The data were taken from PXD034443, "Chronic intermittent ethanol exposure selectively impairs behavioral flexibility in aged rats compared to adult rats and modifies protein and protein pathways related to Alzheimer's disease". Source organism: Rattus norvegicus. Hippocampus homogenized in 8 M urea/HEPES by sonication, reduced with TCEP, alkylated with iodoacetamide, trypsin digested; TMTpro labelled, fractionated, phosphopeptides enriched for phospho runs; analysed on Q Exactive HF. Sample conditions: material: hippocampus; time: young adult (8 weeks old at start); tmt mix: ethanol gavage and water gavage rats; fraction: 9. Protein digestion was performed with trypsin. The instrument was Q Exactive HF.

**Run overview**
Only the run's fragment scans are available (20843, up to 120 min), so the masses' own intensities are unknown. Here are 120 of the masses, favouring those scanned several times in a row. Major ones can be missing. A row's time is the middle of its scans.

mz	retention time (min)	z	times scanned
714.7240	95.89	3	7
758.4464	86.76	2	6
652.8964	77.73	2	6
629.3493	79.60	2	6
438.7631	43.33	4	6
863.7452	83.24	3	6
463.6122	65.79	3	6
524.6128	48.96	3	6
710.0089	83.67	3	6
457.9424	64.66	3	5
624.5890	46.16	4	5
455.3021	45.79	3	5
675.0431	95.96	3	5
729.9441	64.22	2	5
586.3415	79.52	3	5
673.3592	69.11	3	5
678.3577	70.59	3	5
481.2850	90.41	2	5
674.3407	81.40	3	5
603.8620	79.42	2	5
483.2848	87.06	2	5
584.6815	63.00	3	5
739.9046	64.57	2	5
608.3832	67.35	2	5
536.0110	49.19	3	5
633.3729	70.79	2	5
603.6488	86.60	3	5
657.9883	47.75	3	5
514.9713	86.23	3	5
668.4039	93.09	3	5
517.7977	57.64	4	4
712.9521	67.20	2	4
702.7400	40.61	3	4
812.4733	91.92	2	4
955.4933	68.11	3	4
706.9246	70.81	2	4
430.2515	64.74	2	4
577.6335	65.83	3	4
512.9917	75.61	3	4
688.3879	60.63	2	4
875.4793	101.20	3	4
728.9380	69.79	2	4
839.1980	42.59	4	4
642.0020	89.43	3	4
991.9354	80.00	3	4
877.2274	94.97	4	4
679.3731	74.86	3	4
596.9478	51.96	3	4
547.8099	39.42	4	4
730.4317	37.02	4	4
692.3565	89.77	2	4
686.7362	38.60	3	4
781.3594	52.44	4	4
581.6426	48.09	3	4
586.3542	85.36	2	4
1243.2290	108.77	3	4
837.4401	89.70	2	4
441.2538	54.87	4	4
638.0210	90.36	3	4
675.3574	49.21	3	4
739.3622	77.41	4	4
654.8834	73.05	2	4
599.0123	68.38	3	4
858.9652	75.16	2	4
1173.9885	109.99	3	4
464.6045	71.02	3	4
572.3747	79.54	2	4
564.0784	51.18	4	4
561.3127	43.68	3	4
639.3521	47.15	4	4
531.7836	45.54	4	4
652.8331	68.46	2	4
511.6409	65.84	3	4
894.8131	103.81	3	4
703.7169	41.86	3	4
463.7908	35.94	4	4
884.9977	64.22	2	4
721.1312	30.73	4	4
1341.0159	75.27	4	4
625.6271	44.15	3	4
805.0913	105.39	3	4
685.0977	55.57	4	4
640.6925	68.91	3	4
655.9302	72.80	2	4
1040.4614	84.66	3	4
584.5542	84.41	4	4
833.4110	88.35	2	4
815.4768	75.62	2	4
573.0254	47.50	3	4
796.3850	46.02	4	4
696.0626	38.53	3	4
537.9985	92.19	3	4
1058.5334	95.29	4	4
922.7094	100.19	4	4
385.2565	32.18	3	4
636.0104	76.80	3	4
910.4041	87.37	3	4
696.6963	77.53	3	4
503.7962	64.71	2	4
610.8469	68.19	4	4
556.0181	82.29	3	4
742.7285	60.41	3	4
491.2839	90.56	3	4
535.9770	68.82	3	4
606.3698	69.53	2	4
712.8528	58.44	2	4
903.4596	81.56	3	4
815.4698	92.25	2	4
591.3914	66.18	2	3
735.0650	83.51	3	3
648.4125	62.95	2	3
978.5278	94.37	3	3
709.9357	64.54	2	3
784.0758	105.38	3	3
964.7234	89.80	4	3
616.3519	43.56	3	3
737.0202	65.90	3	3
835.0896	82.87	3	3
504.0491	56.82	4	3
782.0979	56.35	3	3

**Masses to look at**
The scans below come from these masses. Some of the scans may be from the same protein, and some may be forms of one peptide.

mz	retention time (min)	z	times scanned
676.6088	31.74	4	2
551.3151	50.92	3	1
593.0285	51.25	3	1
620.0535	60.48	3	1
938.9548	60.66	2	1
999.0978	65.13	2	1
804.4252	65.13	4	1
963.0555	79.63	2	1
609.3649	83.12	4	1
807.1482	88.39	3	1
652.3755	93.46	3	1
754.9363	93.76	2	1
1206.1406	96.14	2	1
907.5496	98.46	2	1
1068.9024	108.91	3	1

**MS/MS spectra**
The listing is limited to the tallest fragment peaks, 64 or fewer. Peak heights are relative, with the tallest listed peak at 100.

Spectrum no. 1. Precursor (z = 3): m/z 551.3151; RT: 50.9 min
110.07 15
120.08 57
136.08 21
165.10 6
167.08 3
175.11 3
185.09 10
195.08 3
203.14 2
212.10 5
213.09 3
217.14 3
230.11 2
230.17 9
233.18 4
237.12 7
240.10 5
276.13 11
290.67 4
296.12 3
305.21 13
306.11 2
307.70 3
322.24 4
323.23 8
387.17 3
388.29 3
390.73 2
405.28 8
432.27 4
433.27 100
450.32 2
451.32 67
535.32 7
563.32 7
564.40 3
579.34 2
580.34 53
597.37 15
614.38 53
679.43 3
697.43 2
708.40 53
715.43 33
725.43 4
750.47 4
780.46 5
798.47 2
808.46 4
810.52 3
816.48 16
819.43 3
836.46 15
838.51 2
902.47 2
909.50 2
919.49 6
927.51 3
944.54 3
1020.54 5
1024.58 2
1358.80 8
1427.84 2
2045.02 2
Putative peptide: [+304.2071]-QFQQTTYK[+304.2071]
P(correct): 0.99
Fragment ions:
110.07 15 none
120.08 57 immonium F
136.08 21 immonium Y
165.10 6 none
167.08 3 none
175.11 3 none
185.09 10 none
195.08 3 none
203.14 2 none
212.10 5 internal QT-H2O
213.09 3 none
217.14 3 none
230.11 2 internal QT
230.17 9 none
233.18 4 none
237.12 7 none
240.10 5 none
276.13 11 internal FQ
290.67 4 none
296.12 3 none
305.21 13 cleaved tag
306.11 2 none
307.70 3 y2^2
322.24 4 none
323.23 8 none
387.17 3 none
388.29 3 none
390.73 2 none
405.28 8 a1
432.27 4 none
433.27 100 b1
450.32 2 none
451.32 67 y1
535.32 7 none
563.32 7 b2-NH3
564.40 3 none
579.34 2 none
580.34 53 b2
597.37 15 none
614.38 53 y2
679.43 3 none
697.43 2 none
708.40 53 b3
715.43 33 y3
725.43 4 none
750.47 4 none
780.46 5 none
798.47 2 y4-H2O
808.46 4 a4
810.52 3 none
816.48 16 y4
819.43 3 b4-NH3
836.46 15 b4
838.51 2 none
902.47 2 none
909.50 2 none
919.49 6 b5-H2O
927.51 3 y5-NH3
944.54 3 y5
1020.54 5 b6-H2O
1024.58 2 none
1358.80 8 none
1427.84 2 none
2045.02 2 none

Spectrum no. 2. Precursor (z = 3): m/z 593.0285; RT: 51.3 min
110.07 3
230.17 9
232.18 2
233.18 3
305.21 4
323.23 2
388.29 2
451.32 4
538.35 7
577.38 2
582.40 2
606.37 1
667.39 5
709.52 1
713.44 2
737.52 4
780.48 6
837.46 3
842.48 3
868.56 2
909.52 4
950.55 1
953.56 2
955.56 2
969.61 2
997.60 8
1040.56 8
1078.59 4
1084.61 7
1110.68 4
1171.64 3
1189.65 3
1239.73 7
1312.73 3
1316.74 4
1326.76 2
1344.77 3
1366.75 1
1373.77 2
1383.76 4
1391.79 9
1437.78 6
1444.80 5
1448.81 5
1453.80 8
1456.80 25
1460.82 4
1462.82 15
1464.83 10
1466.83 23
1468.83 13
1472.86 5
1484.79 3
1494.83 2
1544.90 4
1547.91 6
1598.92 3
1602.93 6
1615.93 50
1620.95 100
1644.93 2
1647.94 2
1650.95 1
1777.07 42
Putative peptide: [+304.2071]-K[+304.2071]MELESK[+304.2071]
P(correct): 0.90
Fragment ions:
110.07 3 none
230.17 9 none
232.18 2 none
233.18 3 none
305.21 4 cleaved tag
323.23 2 none
388.29 2 none
451.32 4 y1
538.35 7 y2
577.38 2 none
582.40 2 none
606.37 1 none
667.39 5 y3
709.52 1 a1
713.44 2 none
737.52 4 b1
780.48 6 y4
837.46 3 none
842.48 3 none
868.56 2 b2
909.52 4 y5
950.55 1 none
953.56 2 none
955.56 2 none
969.61 2 a3
997.60 8 b3
1040.56 8 y6
1078.59 4 none
1084.61 7 none
1110.68 4 b4
1171.64 3 none
1189.65 3 none
1239.73 7 b5
1312.73 3 none
1316.74 4 none
1326.76 2 b6
1344.77 3 none
1366.75 1 none
1373.77 2 none
1383.76 4 none
1391.79 9 none
1437.78 6 none
1444.80 5 none
1448.81 5 none
1453.80 8 none
1456.80 25 none
1460.82 4 none
1462.82 15 none
1464.83 10 none
1466.83 23 none
1468.83 13 none
1472.86 5 none
1484.79 3 none
1494.83 2 none
1544.90 4 none
1547.91 6 none
1598.92 3 none
1602.93 6 none
1615.93 50 none
1620.95 100 none
1644.93 2 none
1647.94 2 none
1650.95 1 none
1777.07 42 precursor

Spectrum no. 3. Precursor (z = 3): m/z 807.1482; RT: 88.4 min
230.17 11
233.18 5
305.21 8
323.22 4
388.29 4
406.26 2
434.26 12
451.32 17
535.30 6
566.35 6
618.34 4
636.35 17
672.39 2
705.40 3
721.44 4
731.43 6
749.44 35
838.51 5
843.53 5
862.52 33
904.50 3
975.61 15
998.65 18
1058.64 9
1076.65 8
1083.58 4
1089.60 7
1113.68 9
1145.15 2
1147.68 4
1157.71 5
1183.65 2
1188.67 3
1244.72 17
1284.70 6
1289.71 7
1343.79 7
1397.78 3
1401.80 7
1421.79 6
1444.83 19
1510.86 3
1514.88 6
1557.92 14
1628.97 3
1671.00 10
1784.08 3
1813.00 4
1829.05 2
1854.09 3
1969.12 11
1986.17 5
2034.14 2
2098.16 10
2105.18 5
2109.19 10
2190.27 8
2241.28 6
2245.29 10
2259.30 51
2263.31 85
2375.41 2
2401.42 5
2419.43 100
Putative peptide: [+304.2071]-ETTIIITVMDK[+304.2071]DK[+304.2071]
P(correct): 0.99
Fragment ions:
230.17 11 none
233.18 5 none
305.21 8 cleaved tag
323.22 4 none
388.29 4 none
406.26 2 a1
434.26 12 b1
451.32 17 y1
535.30 6 b2
566.35 6 y2
618.34 4 b3-H2O
636.35 17 b3
672.39 2 y6^2
705.40 3 none
721.44 4 a4
731.43 6 b4-H2O
749.44 35 b4
838.51 5 none
843.53 5 none
862.52 33 b5
904.50 3 none
975.61 15 b6
998.65 18 y3
1058.64 9 b7-H2O
1076.65 8 b7
1083.58 4 none
1089.60 7 none
1113.68 9 y4
1145.15 2 none
1147.68 4 none
1157.71 5 b8-H2O
1183.65 2 none
1188.67 3 none
1244.72 17 y5
1284.70 6 none
1289.71 7 none
1343.79 7 y6
1397.78 3 none
1401.80 7 none
1421.79 6 b10
1444.83 19 y7
1510.86 3 none
1514.88 6 none
1557.92 14 y8
1628.97 3 none
1671.00 10 y9
1784.08 3 y10
1813.00 4 none
1829.05 2 none
1854.09 3 b11
1969.12 11 b12
1986.17 5 y12
2034.14 2 none
2098.16 10 none
2105.18 5 none
2109.19 10 none
2190.27 8 none
2241.28 6 none
2245.29 10 none
2259.30 51 none
2263.31 85 none
2375.41 2 none
2401.42 5 none
2419.43 100 precursor

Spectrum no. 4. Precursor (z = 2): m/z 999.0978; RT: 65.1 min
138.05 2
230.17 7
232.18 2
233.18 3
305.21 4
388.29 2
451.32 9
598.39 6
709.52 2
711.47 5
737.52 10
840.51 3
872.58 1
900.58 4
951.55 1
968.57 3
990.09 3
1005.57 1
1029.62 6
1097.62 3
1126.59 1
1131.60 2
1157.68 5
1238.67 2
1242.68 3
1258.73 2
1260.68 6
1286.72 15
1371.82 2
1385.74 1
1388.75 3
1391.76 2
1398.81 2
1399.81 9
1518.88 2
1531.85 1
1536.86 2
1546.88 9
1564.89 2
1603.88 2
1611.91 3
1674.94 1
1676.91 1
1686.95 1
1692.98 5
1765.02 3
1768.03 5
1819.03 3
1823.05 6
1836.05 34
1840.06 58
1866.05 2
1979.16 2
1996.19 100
Putative peptide: [+304.2071]-K[+304.2071]YEQELFK[+304.2071]
P(correct): 0.99
Fragment ions:
138.05 2 none
230.17 7 none
232.18 2 none
233.18 3 none
305.21 4 cleaved tag
388.29 2 none
451.32 9 y1
598.39 6 y2
709.52 2 a1
711.47 5 y3
737.52 10 b1
840.51 3 y4
872.58 1 a2
900.58 4 b2
951.55 1 y5-NH3
968.57 3 y5
990.09 3 precursor-H2O^2
1005.57 1 none
1029.62 6 b3
1097.62 3 y6
1126.59 1 none
1131.60 2 none
1157.68 5 b4
1238.67 2 none
1242.68 3 y7-H2O
1258.73 2 a5
1260.68 6 y7
1286.72 15 b5
1371.82 2 a6
1385.74 1 none
1388.75 3 none
1391.76 2 none
1398.81 2 none
1399.81 9 b6
1518.88 2 a7
1531.85 1 none
1536.86 2 none
1546.88 9 b7
1564.89 2 none
1603.88 2 none
1611.91 3 none
1674.94 1 none
1676.91 1 none
1686.95 1 none
1692.98 5 none
1765.02 3 none
1768.03 5 none
1819.03 3 none
1823.05 6 none
1836.05 34 none
1840.06 58 none
1866.05 2 none
1979.16 2 none
1996.19 100 none

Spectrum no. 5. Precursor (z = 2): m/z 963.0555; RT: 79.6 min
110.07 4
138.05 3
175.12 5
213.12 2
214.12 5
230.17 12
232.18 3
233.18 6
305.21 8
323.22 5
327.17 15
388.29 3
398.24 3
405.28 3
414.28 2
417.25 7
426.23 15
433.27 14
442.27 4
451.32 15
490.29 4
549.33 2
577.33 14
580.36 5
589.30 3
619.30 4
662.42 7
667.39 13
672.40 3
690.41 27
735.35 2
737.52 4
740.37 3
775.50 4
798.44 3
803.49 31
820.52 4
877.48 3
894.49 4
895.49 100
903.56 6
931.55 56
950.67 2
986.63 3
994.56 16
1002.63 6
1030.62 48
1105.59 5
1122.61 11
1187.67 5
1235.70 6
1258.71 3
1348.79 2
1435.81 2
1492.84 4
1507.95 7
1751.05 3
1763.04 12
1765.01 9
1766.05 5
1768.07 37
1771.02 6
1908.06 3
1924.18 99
Putative peptide: [+304.2071]-QGSLIQVPMSEK[+304.2071]
P(correct): 0.99
Fragment ions:
110.07 4 none
138.05 3 none
175.12 5 none
213.12 2 none
214.12 5 none
230.17 12 none
232.18 3 none
233.18 6 none
305.21 8 cleaved tag
323.22 5 none
327.17 15 none
388.29 3 none
398.24 3 none
405.28 3 a1
414.28 2 none
417.25 7 none
426.23 15 none
433.27 14 b1
442.27 4 none
451.32 15 y1
490.29 4 b2
549.33 2 a3
577.33 14 b3
580.36 5 y2
589.30 3 none
619.30 4 none
662.42 7 a4
667.39 13 y3
672.40 3 b4-H2O
690.41 27 b4
735.35 2 none
737.52 4 none
740.37 3 none
775.50 4 a5
798.44 3 y4
803.49 31 b5
820.52 4 none
877.48 3 y5-H2O
894.49 4 none
895.49 100 y5
903.56 6 a6
931.55 56 b6
950.67 2 none
986.63 3 none
994.56 16 y6
1002.63 6 a7
1030.62 48 b7
1105.59 5 y7-NH3
1122.61 11 y7
1187.67 5 none
1235.70 6 y8
1258.71 3 b9
1348.79 2 y9
1435.81 2 y10
1492.84 4 y11
1507.95 7 none
1751.05 3 none
1763.04 12 none
1765.01 9 none
1766.05 5 none
1768.07 37 none
1771.02 6 none
1908.06 3 none
1924.18 99 none

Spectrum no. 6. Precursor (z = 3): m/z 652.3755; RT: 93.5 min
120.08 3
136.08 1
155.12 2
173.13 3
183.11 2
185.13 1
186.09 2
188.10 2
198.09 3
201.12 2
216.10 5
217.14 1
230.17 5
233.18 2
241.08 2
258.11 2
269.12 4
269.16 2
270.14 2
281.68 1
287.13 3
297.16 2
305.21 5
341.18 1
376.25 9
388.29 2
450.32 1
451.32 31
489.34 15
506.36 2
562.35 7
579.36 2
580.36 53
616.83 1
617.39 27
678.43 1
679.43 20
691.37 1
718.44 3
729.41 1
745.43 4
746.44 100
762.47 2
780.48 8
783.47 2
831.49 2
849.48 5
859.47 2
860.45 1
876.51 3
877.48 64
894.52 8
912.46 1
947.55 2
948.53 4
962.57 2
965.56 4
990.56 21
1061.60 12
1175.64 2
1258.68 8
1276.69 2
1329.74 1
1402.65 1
Putative peptide: [+304.2071]-ALQEMLANTVEK[+304.2071]
P(correct): 0.99
Fragment ions:
120.08 3 none
136.08 1 none
155.12 2 none
173.13 3 internal TV-CO
183.11 2 internal TV-H2O
185.13 1 internal LA
186.09 2 internal AN
188.10 2 internal NT-CO
198.09 3 internal NT-H2O
201.12 2 internal TV
216.10 5 internal NT
217.14 1 none
230.17 5 none
233.18 2 none
241.08 2 none
258.11 2 internal QE
269.12 4 internal ANT-H2O
269.16 2 none
270.14 2 none
281.68 1 y2-H2O^2
287.13 3 internal ANT
297.16 2 none
305.21 5 cleaved tag
341.18 1 none
376.25 9 b1
388.29 2 none
450.32 1 none
451.32 31 y1
489.34 15 b2
506.36 2 none
562.35 7 y2-H2O
579.36 2 none
580.36 53 y2
616.83 1 none
617.39 27 b3
678.43 1 none
679.43 20 y3
691.37 1 none
718.44 3 a4
729.41 1 b4-NH3
745.43 4 none
746.44 100 b4
762.47 2 y4-H2O
780.48 8 y4
783.47 2 none
831.49 2 none
849.48 5 a5
859.47 2 b5-H2O
860.45 1 b5-NH3
876.51 3 y5-H2O
877.48 64 b5
894.52 8 y5
912.46 1 none
947.55 2 y6-H2O
948.53 4 y6-NH3
962.57 2 a6
965.56 4 y6
990.56 21 b6
1061.60 12 b7
1175.64 2 b8
1258.68 8 b9-H2O
1276.69 2 b9
1329.74 1 none
1402.65 1 none

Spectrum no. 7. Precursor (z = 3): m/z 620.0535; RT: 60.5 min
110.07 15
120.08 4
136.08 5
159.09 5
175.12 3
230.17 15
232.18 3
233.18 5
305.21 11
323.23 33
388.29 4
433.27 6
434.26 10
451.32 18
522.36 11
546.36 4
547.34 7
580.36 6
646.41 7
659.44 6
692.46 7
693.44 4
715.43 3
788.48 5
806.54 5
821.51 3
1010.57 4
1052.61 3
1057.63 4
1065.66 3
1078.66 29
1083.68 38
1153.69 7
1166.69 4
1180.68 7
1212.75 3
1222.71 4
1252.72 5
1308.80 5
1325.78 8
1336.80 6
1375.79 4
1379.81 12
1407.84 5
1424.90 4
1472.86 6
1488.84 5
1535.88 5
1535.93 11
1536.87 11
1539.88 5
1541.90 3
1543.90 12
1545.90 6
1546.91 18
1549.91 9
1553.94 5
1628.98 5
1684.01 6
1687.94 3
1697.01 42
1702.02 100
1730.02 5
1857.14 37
Putative peptide: [+304.2071]-LEVK[+304.2071]EEAK[+304.2071]
P(correct): 0.40
Fragment ions:
110.07 15 none
120.08 4 none
136.08 5 none
159.09 5 none
175.12 3 none
230.17 15 none
232.18 3 none
233.18 5 none
305.21 11 cleaved tag
323.23 33 none
388.29 4 none
433.27 6 none
434.26 10 none
451.32 18 y1
522.36 11 y2
546.36 4 none
547.34 7 b2
580.36 6 none
646.41 7 b3
659.44 6 none
692.46 7 none
693.44 4 none
715.43 3 none
788.48 5 none
806.54 5 none
821.51 3 none
1010.57 4 none
1052.61 3 none
1057.63 4 none
1065.66 3 none
1078.66 29 none
1083.68 38 none
1153.69 7 none
1166.69 4 none
1180.68 7 none
1212.75 3 y5
1222.71 4 none
1252.72 5 none
1308.80 5 a6
1325.78 8 none
1336.80 6 b6
1375.79 4 none
1379.81 12 none
1407.84 5 b7
1424.90 4 none
1472.86 6 none
1488.84 5 none
1535.88 5 none
1535.93 11 none
1536.87 11 none
1539.88 5 none
1541.90 3 none
1543.90 12 none
1545.90 6 none
1546.91 18 none
1549.91 9 none
1553.94 5 none
1628.98 5 none
1684.01 6 none
1687.94 3 none
1697.01 42 none
1702.02 100 none
1730.02 5 none
1857.14 37 none

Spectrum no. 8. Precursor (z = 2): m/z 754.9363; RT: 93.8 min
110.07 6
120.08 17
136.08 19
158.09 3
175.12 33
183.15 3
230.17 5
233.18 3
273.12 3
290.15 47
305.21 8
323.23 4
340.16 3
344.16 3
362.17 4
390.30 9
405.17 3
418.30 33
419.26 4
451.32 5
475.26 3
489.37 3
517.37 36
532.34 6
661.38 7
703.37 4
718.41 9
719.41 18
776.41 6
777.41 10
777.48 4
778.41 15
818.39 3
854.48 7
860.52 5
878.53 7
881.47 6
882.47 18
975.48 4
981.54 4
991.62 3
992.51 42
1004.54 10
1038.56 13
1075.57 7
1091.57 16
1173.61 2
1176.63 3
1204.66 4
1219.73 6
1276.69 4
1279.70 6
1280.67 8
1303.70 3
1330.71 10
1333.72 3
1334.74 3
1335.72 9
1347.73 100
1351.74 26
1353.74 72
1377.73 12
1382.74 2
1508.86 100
Putative peptide: [+304.2071]-LVPYTLLDDR
P(correct): 0.99
Fragment ions:
110.07 6 none
120.08 17 none
136.08 19 immonium Y
158.09 3 y1-NH3
175.12 33 y1
183.15 3 none
230.17 5 none
233.18 3 none
273.12 3 y2-NH3
290.15 47 y2
305.21 8 cleaved tag
323.23 4 none
340.16 3 none
344.16 3 internal PYT-H2O
362.17 4 internal PYT
390.30 9 a1
405.17 3 y3
418.30 33 b1
419.26 4 none
451.32 5 none
475.26 3 internal PYTL
489.37 3 a2
517.37 36 b2
532.34 6 none
661.38 7 none
703.37 4 internal PYTLLD
718.41 9 none
719.41 18 none
776.41 6 none
777.41 10 none
777.48 4 b4
778.41 15 none
818.39 3 none
854.48 7 none
860.52 5 b5-H2O
878.53 7 b5
881.47 6 none
882.47 18 none
975.48 4 y8-NH3
981.54 4 none
991.62 3 b6
992.51 42 y8
1004.54 10 none
1038.56 13 none
1075.57 7 none
1091.57 16 y9
1173.61 2 none
1176.63 3 none
1204.66 4 none
1219.73 6 b8
1276.69 4 none
1279.70 6 none
1280.67 8 none
1303.70 3 none
1330.71 10 none
1333.72 3 none
1334.74 3 none
1335.72 9 none
1347.73 100 none
1351.74 26 none
1353.74 72 none
1377.73 12 none
1382.74 2 none
1508.86 100 precursor

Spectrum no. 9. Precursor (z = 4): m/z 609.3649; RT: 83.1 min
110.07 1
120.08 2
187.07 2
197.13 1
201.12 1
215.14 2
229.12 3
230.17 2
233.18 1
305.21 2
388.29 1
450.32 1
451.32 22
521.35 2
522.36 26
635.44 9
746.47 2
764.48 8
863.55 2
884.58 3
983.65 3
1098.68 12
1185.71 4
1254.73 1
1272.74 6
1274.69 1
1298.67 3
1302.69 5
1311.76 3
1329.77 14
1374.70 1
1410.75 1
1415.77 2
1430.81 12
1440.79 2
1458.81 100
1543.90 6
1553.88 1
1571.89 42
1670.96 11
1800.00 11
Putative peptide: [+304.2071]-FK[+304.2071]VDSSGEIVELAK[+304.2071]
P(correct): 0.99
Fragment ions:
110.07 1 none
120.08 2 immonium F
187.07 2 internal GE
197.13 1 none
201.12 1 internal VE-CO
215.14 2 none
229.12 3 internal VE
230.17 2 none
233.18 1 none
305.21 2 cleaved tag
388.29 1 none
450.32 1 none
451.32 22 y1
521.35 2 none
522.36 26 y2
635.44 9 y3
746.47 2 y4-H2O
764.48 8 y4
863.55 2 y5
884.58 3 b2
983.65 3 b3
1098.68 12 b4
1185.71 4 b5
1254.73 1 b6-H2O
1272.74 6 b6
1274.69 1 none
1298.67 3 none
1302.69 5 none
1311.76 3 b7-H2O
1329.77 14 b7
1374.70 1 none
1410.75 1 none
1415.77 2 none
1430.81 12 a8
1440.79 2 b8-H2O
1458.81 100 b8
1543.90 6 a9
1553.88 1 b9-H2O
1571.89 42 b9
1670.96 11 b10
1800.00 11 b11

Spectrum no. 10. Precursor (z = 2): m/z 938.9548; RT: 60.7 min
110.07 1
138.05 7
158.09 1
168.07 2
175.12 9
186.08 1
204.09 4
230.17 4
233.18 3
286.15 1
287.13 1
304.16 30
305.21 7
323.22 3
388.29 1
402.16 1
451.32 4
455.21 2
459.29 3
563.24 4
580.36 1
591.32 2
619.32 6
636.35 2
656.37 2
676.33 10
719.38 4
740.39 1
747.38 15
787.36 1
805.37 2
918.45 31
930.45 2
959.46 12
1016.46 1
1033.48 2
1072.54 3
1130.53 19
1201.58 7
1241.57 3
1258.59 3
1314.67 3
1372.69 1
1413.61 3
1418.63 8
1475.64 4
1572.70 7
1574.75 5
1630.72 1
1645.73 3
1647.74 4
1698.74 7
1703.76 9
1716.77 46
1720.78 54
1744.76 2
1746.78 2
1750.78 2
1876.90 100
Putative peptide: [+304.2071]-PGC[+57.0215]QPDLELGSDER
P(correct): 0.99
Fragment ions:
110.07 1 none
138.05 7 none
158.09 1 y1-NH3
168.07 2 none
175.12 9 y1
186.08 1 none
204.09 4 none
230.17 4 none
233.18 3 none
286.15 1 y2-H2O
287.13 1 y2-NH3
304.16 30 y2
305.21 7 cleaved tag
323.22 3 none
388.29 1 none
402.16 1 y3-NH3
451.32 4 none
455.21 2 internal PDLE
459.29 3 b2
563.24 4 y5
580.36 1 none
591.32 2 a3
619.32 6 b3
636.35 2 none
656.37 2 none
676.33 10 y6
719.38 4 a4
740.39 1 none
747.38 15 b4
787.36 1 y7-H2O
805.37 2 y7
918.45 31 y8
930.45 2 precursor-NH3^2
959.46 12 b6
1016.46 1 y9-NH3
1033.48 2 y9
1072.54 3 b7
1130.53 19 y10
1201.58 7 b8
1241.57 3 y11-NH3
1258.59 3 y11
1314.67 3 b9
1372.69 1 none
1413.61 3 none
1418.63 8 y12
1475.64 4 y13
1572.70 7 none
1574.75 5 none
1630.72 1 none
1645.73 3 none
1647.74 4 none
1698.74 7 none
1703.76 9 none
1716.77 46 none
1720.78 54 none
1744.76 2 none
1746.78 2 none
1750.78 2 none
1876.90 100 precursor

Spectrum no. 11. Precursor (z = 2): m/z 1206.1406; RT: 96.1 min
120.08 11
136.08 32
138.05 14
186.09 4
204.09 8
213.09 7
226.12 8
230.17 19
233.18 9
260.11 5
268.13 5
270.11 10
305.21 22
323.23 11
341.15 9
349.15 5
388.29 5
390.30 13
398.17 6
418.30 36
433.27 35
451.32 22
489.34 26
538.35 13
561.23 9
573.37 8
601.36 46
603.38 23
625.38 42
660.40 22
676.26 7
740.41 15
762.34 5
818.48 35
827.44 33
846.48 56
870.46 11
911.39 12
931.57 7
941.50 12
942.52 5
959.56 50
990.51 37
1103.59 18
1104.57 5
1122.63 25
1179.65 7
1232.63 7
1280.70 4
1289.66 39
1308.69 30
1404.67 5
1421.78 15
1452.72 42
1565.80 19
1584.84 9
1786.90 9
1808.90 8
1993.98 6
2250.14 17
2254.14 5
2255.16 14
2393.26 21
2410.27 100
Putative peptide: [+304.2071]-LANGWIYGEIYSDSSK[+304.2071]
P(correct): 0.99
Fragment ions:
120.08 11 none
136.08 32 immonium Y
138.05 14 none
186.09 4 internal AN
204.09 8 none
213.09 7 none
226.12 8 none
230.17 19 none
233.18 9 none
260.11 5 none
268.13 5 none
270.11 10 none
305.21 22 cleaved tag
323.23 11 none
341.15 9 none
349.15 5 none
388.29 5 none
390.30 13 a1
398.17 6 none
418.30 36 b1
433.27 35 none
451.32 22 y1
489.34 26 b2
538.35 13 y2
561.23 9 none
573.37 8 none
601.36 46 none
603.38 23 b3
625.38 42 y3
660.40 22 b4
676.26 7 none
740.41 15 y4
762.34 5 none
818.48 35 a5
827.44 33 y5
846.48 56 b5
870.46 11 none
911.39 12 none
931.57 7 a6
941.50 12 none
942.52 5 none
959.56 50 b6
990.51 37 y6
1103.59 18 y7
1104.57 5 none
1122.63 25 b7
1179.65 7 b8
1232.63 7 y8
1280.70 4 a9
1289.66 39 y9
1308.69 30 b9
1404.67 5 none
1421.78 15 b10
1452.72 42 y10
1565.80 19 y11
1584.84 9 b11
1786.90 9 b13
1808.90 8 y13
1993.98 6 y15
2250.14 17 none
2254.14 5 none
2255.16 14 none
2393.26 21 none
2410.27 100 none

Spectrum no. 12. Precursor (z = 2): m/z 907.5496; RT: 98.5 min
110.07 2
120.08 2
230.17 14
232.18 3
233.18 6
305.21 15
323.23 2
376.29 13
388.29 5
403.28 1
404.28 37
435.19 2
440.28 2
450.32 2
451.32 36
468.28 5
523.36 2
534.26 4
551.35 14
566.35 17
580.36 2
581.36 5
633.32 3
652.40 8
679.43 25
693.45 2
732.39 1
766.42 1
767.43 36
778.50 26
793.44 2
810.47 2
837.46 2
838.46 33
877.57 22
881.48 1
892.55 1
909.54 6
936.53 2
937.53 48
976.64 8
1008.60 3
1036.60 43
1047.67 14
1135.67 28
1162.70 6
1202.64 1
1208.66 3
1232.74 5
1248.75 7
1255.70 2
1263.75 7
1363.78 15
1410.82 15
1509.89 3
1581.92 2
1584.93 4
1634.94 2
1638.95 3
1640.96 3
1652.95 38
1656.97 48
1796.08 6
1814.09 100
Putative peptide: [+304.2071]-VFTDAVVVLDK[+304.2071]
P(correct): 0.99
Fragment ions:
110.07 2 none
120.08 2 immonium F
230.17 14 none
232.18 3 none
233.18 6 none
305.21 15 cleaved tag
323.23 2 none
376.29 13 a1
388.29 5 none
403.28 1 none
404.28 37 b1
435.19 2 internal FTDA
440.28 2 none
450.32 2 none
451.32 36 y1
468.28 5 none
523.36 2 a2
534.26 4 none
551.35 14 b2
566.35 17 y2
580.36 2 none
581.36 5 none
633.32 3 none
652.40 8 b3
679.43 25 y3
693.45 2 none
732.39 1 none
766.42 1 none
767.43 36 b4
778.50 26 y4
793.44 2 none
810.47 2 a5
837.46 2 none
838.46 33 b5
877.57 22 y5
881.48 1 none
892.55 1 none
909.54 6 a6
936.53 2 none
937.53 48 b6
976.64 8 y6
1008.60 3 a7
1036.60 43 b7
1047.67 14 y7
1135.67 28 b8
1162.70 6 y8
1202.64 1 none
1208.66 3 none
1232.74 5 none
1248.75 7 b9
1255.70 2 none
1263.75 7 y9
1363.78 15 b10
1410.82 15 y10
1509.89 3 none
1581.92 2 none
1584.93 4 none
1634.94 2 none
1638.95 3 none
1640.96 3 none
1652.95 38 none
1656.97 48 none
1796.08 6 none
1814.09 100 precursor

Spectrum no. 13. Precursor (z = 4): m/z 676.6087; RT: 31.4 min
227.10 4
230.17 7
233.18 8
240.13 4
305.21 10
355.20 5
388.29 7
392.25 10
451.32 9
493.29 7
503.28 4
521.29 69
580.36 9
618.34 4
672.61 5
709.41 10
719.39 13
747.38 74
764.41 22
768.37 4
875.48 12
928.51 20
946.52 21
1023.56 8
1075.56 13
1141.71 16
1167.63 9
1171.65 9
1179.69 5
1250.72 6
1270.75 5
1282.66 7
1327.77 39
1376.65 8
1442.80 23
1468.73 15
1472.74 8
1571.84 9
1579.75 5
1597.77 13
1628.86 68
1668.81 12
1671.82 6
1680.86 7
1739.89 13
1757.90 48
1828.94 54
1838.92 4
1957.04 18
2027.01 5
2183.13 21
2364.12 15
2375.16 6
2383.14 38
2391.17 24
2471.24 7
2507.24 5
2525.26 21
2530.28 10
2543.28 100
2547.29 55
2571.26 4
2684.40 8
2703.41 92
Putative peptide: SEPEK[+304.2071]AEGEDGEK[+304.2071]EEK[+304.2071]
P(correct): 0.99
Fragment ions:
227.10 4 none
230.17 7 none
233.18 8 none
240.13 4 none
305.21 10 cleaved tag
355.20 5 none
388.29 7 none
392.25 10 none
451.32 9 y1
493.29 7 none
503.28 4 none
521.29 69 none
580.36 9 y2
618.34 4 none
672.61 5 none
709.41 10 y3
719.39 13 none
747.38 74 none
764.41 22 none
768.37 4 none
875.48 12 b5
928.51 20 b6-H2O
946.52 21 b6
1023.56 8 none
1075.56 13 b7
1141.71 16 y4
1167.63 9 none
1171.65 9 none
1179.69 5 none
1250.72 6 none
1270.75 5 y5
1282.66 7 none
1327.77 39 y6
1376.65 8 b10
1442.80 23 y7
1468.73 15 none
1472.74 8 none
1571.84 9 y8
1579.75 5 none
1597.77 13 none
1628.86 68 y9
1668.81 12 none
1671.82 6 none
1680.86 7 none
1739.89 13 y10-H2O
1757.90 48 y10
1828.94 54 y11
1838.92 4 none
1957.04 18 none
2027.01 5 none
2183.13 21 none
2364.12 15 none
2375.16 6 none
2383.14 38 none
2391.17 24 none
2471.24 7 none
2507.24 5 none
2525.26 21 none
2530.28 10 none
2543.28 100 none
2547.29 55 none
2571.26 4 none
2684.40 8 none
2703.41 92 precursor

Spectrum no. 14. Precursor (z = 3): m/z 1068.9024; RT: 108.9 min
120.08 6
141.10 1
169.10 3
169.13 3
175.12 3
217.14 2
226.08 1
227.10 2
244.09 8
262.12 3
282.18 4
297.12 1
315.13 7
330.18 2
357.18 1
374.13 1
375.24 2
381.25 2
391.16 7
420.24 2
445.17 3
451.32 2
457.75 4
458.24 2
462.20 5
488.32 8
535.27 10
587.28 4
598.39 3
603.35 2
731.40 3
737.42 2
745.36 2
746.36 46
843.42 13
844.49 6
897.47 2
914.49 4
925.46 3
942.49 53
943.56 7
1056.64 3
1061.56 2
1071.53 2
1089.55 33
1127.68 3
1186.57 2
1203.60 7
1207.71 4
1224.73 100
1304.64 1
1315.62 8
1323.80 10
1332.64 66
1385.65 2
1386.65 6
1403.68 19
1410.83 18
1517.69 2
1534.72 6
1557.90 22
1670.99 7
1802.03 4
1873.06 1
Putative peptide: [+304.2071]-DDPNPVFNEAMIFSVPAIVLQDLSLR
P(correct): 0.99
Fragment ions:
120.08 6 immonium F
141.10 1 internal PA-CO
169.10 3 internal PA
169.13 3 none
175.12 3 y1
217.14 2 none
226.08 1 internal NE-H2O
227.10 2 none
244.09 8 internal NE
262.12 3 internal FN
282.18 4 internal PAI
297.12 1 internal NEA-H2O
315.13 7 internal NEA
330.18 2 none
357.18 1 internal LQD
374.13 1 none
375.24 2 y3
381.25 2 internal VPAI
391.16 7 internal FNE
420.24 2 b1
445.17 3 none
451.32 2 none
457.75 4 none
458.24 2 none
462.20 5 internal FNEA
488.32 8 y4
535.27 10 b2
587.28 4 internal PVFNE
598.39 3 none
603.35 2 y5
731.40 3 y6
737.42 2 none
745.36 2 none
746.36 46 b4
843.42 13 b5
844.49 6 y7
897.47 2 none
914.49 4 a6
925.46 3 b6-NH3
942.49 53 b6
943.56 7 y8
1056.64 3 y9
1061.56 2 a7
1071.53 2 none
1089.55 33 b7
1127.68 3 y10
1186.57 2 b8-NH3
1203.60 7 b8
1207.71 4 y11-NH3
1224.73 100 y11
1304.64 1 a9
1315.62 8 b9-NH3
1323.80 10 y12
1332.64 66 b9
1385.65 2 none
1386.65 6 b10-NH3
1403.68 19 b10
1410.83 18 y13
1517.69 2 b11-NH3
1534.72 6 b11
1557.90 22 y14
1670.99 7 y15
1802.03 4 y16
1873.06 1 y17

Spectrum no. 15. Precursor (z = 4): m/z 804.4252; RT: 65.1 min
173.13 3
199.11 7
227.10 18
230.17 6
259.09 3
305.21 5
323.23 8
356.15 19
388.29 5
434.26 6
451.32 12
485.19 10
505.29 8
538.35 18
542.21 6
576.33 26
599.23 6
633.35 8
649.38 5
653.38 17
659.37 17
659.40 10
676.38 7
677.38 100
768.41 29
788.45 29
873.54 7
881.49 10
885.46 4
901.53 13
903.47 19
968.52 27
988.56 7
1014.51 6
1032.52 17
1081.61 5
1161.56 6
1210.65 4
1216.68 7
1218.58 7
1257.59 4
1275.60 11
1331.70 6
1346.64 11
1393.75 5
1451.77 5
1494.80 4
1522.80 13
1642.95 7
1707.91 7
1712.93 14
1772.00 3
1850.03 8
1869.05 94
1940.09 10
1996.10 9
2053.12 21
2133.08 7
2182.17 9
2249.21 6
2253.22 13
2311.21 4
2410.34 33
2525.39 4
Putative peptide: [+304.2071]-EAATPEEEGGAPEK[+304.2071]EISIDDSK[+304.2071]
P(correct): 0.99
Fragment ions:
173.13 3 none
199.11 7 internal TP
227.10 18 internal PE
230.17 6 none
259.09 3 internal EE
305.21 5 cleaved tag
323.23 8 none
356.15 19 internal PEE
388.29 5 none
434.26 6 b1
451.32 12 y1
485.19 10 internal PEEE
505.29 8 b2
538.35 18 y2
542.21 6 internal PEEEG
576.33 26 b3
599.23 6 internal PEEEGG
633.35 8 none
649.38 5 a4
653.38 17 y3
659.37 17 b4-H2O
659.40 10 internal PEK[+304.2071]
676.38 7 none
677.38 100 b4
768.41 29 y4
788.45 29 internal PEK[+304.2071]E
873.54 7 none
881.49 10 y5
885.46 4 b6-H2O
901.53 13 internal PEK[+304.2071]EI
903.47 19 b6
968.52 27 y6
988.56 7 internal PEK[+304.2071]EIS
1014.51 6 b7-H2O
1032.52 17 b7
1081.61 5 y7
1161.56 6 b8
1210.65 4 y8
1216.68 7 none
1218.58 7 b9
1257.59 4 b10-H2O
1275.60 11 b10
1331.70 6 none
1346.64 11 b11
1393.75 5 none
1451.77 5 none
1494.80 4 none
1522.80 13 none
1642.95 7 y9
1707.91 7 none
1712.93 14 none
1772.00 3 y10
1850.03 8 none
1869.05 94 y11
1940.09 10 y12
1996.10 9 none
2053.12 21 none
2133.08 7 none
2182.17 9 none
2249.21 6 none
2253.22 13 none
2311.21 4 none
2410.34 33 none
2525.39 4 none

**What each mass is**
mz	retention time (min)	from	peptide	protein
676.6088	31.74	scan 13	SEPEK[+304.2071]AEGEDGEK[+304.2071]EEK[+304.2071]	Ryr2
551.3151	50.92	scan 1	[+304.2071]-QFQQTTYK[+304.2071]	Rasgrf1
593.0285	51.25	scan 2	[+304.2071]-K[+304.2071]MELESK[+304.2071]	Ryr2
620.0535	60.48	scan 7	[+304.2071]-LEVK[+304.2071]EEAK[+304.2071] (only a guess)	Ryr2, if the peptide is right
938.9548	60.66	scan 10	[+304.2071]-PGC[+57.0215]QPDLELGSDER	Ryr2
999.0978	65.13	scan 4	[+304.2071]-K[+304.2071]YEQELFK[+304.2071]	Ryr2
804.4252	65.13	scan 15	[+304.2071]-EAATPEEEGGAPEK[+304.2071]EISIDDSK[+304.2071]	Ryr2
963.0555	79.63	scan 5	[+304.2071]-QGSLIQVPMSEK[+304.2071]	Rasgrf1
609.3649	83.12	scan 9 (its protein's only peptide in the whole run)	[+304.2071]-FK[+304.2071]VDSSGEIVELAK[+304.2071]	Myg1 (rests on one peptide)
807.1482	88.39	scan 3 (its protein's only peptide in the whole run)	[+304.2071]-ETTIIITVMDK[+304.2071]DK[+304.2071]	Syt7 (or a close relative) (rests on one peptide)
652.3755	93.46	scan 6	[+304.2071]-ALQEMLANTVEK[+304.2071]	Ryr2
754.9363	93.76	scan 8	[+304.2071]-LVPYTLLDDR	Ryr2
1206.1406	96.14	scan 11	[+304.2071]-LANGWIYGEIYSDSSK[+304.2071]	Ryr2
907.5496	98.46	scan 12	[+304.2071]-VFTDAVVVLDK[+304.2071]	Rasgrf1
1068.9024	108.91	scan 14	[+304.2071]-DDPNPVFNEAMIFSVPAIVLQDLSLR	Syt12

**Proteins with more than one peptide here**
- Scans 1, 5 and 12: 3 peptides of Ras-specific guanine nucleotide-releasing factor 1 (Rasgrf1, P28818). These scans cover residues 460-471, 665-675 and 1201-1208 of its 1244 residues.
- Scans 2, 4, 6, 8, 10, 11, 13 and 15: 8 peptides of Ryanodine receptor 2 (Ryr2, B0LPN4). These scans cover residues 77-88, 1025-1034, 1113-1126, 1847-1868, 2648-2655, 2729-2744, 2849-2855 and 4424-4439 of its 4955 residues. Scan 7 may belong here too.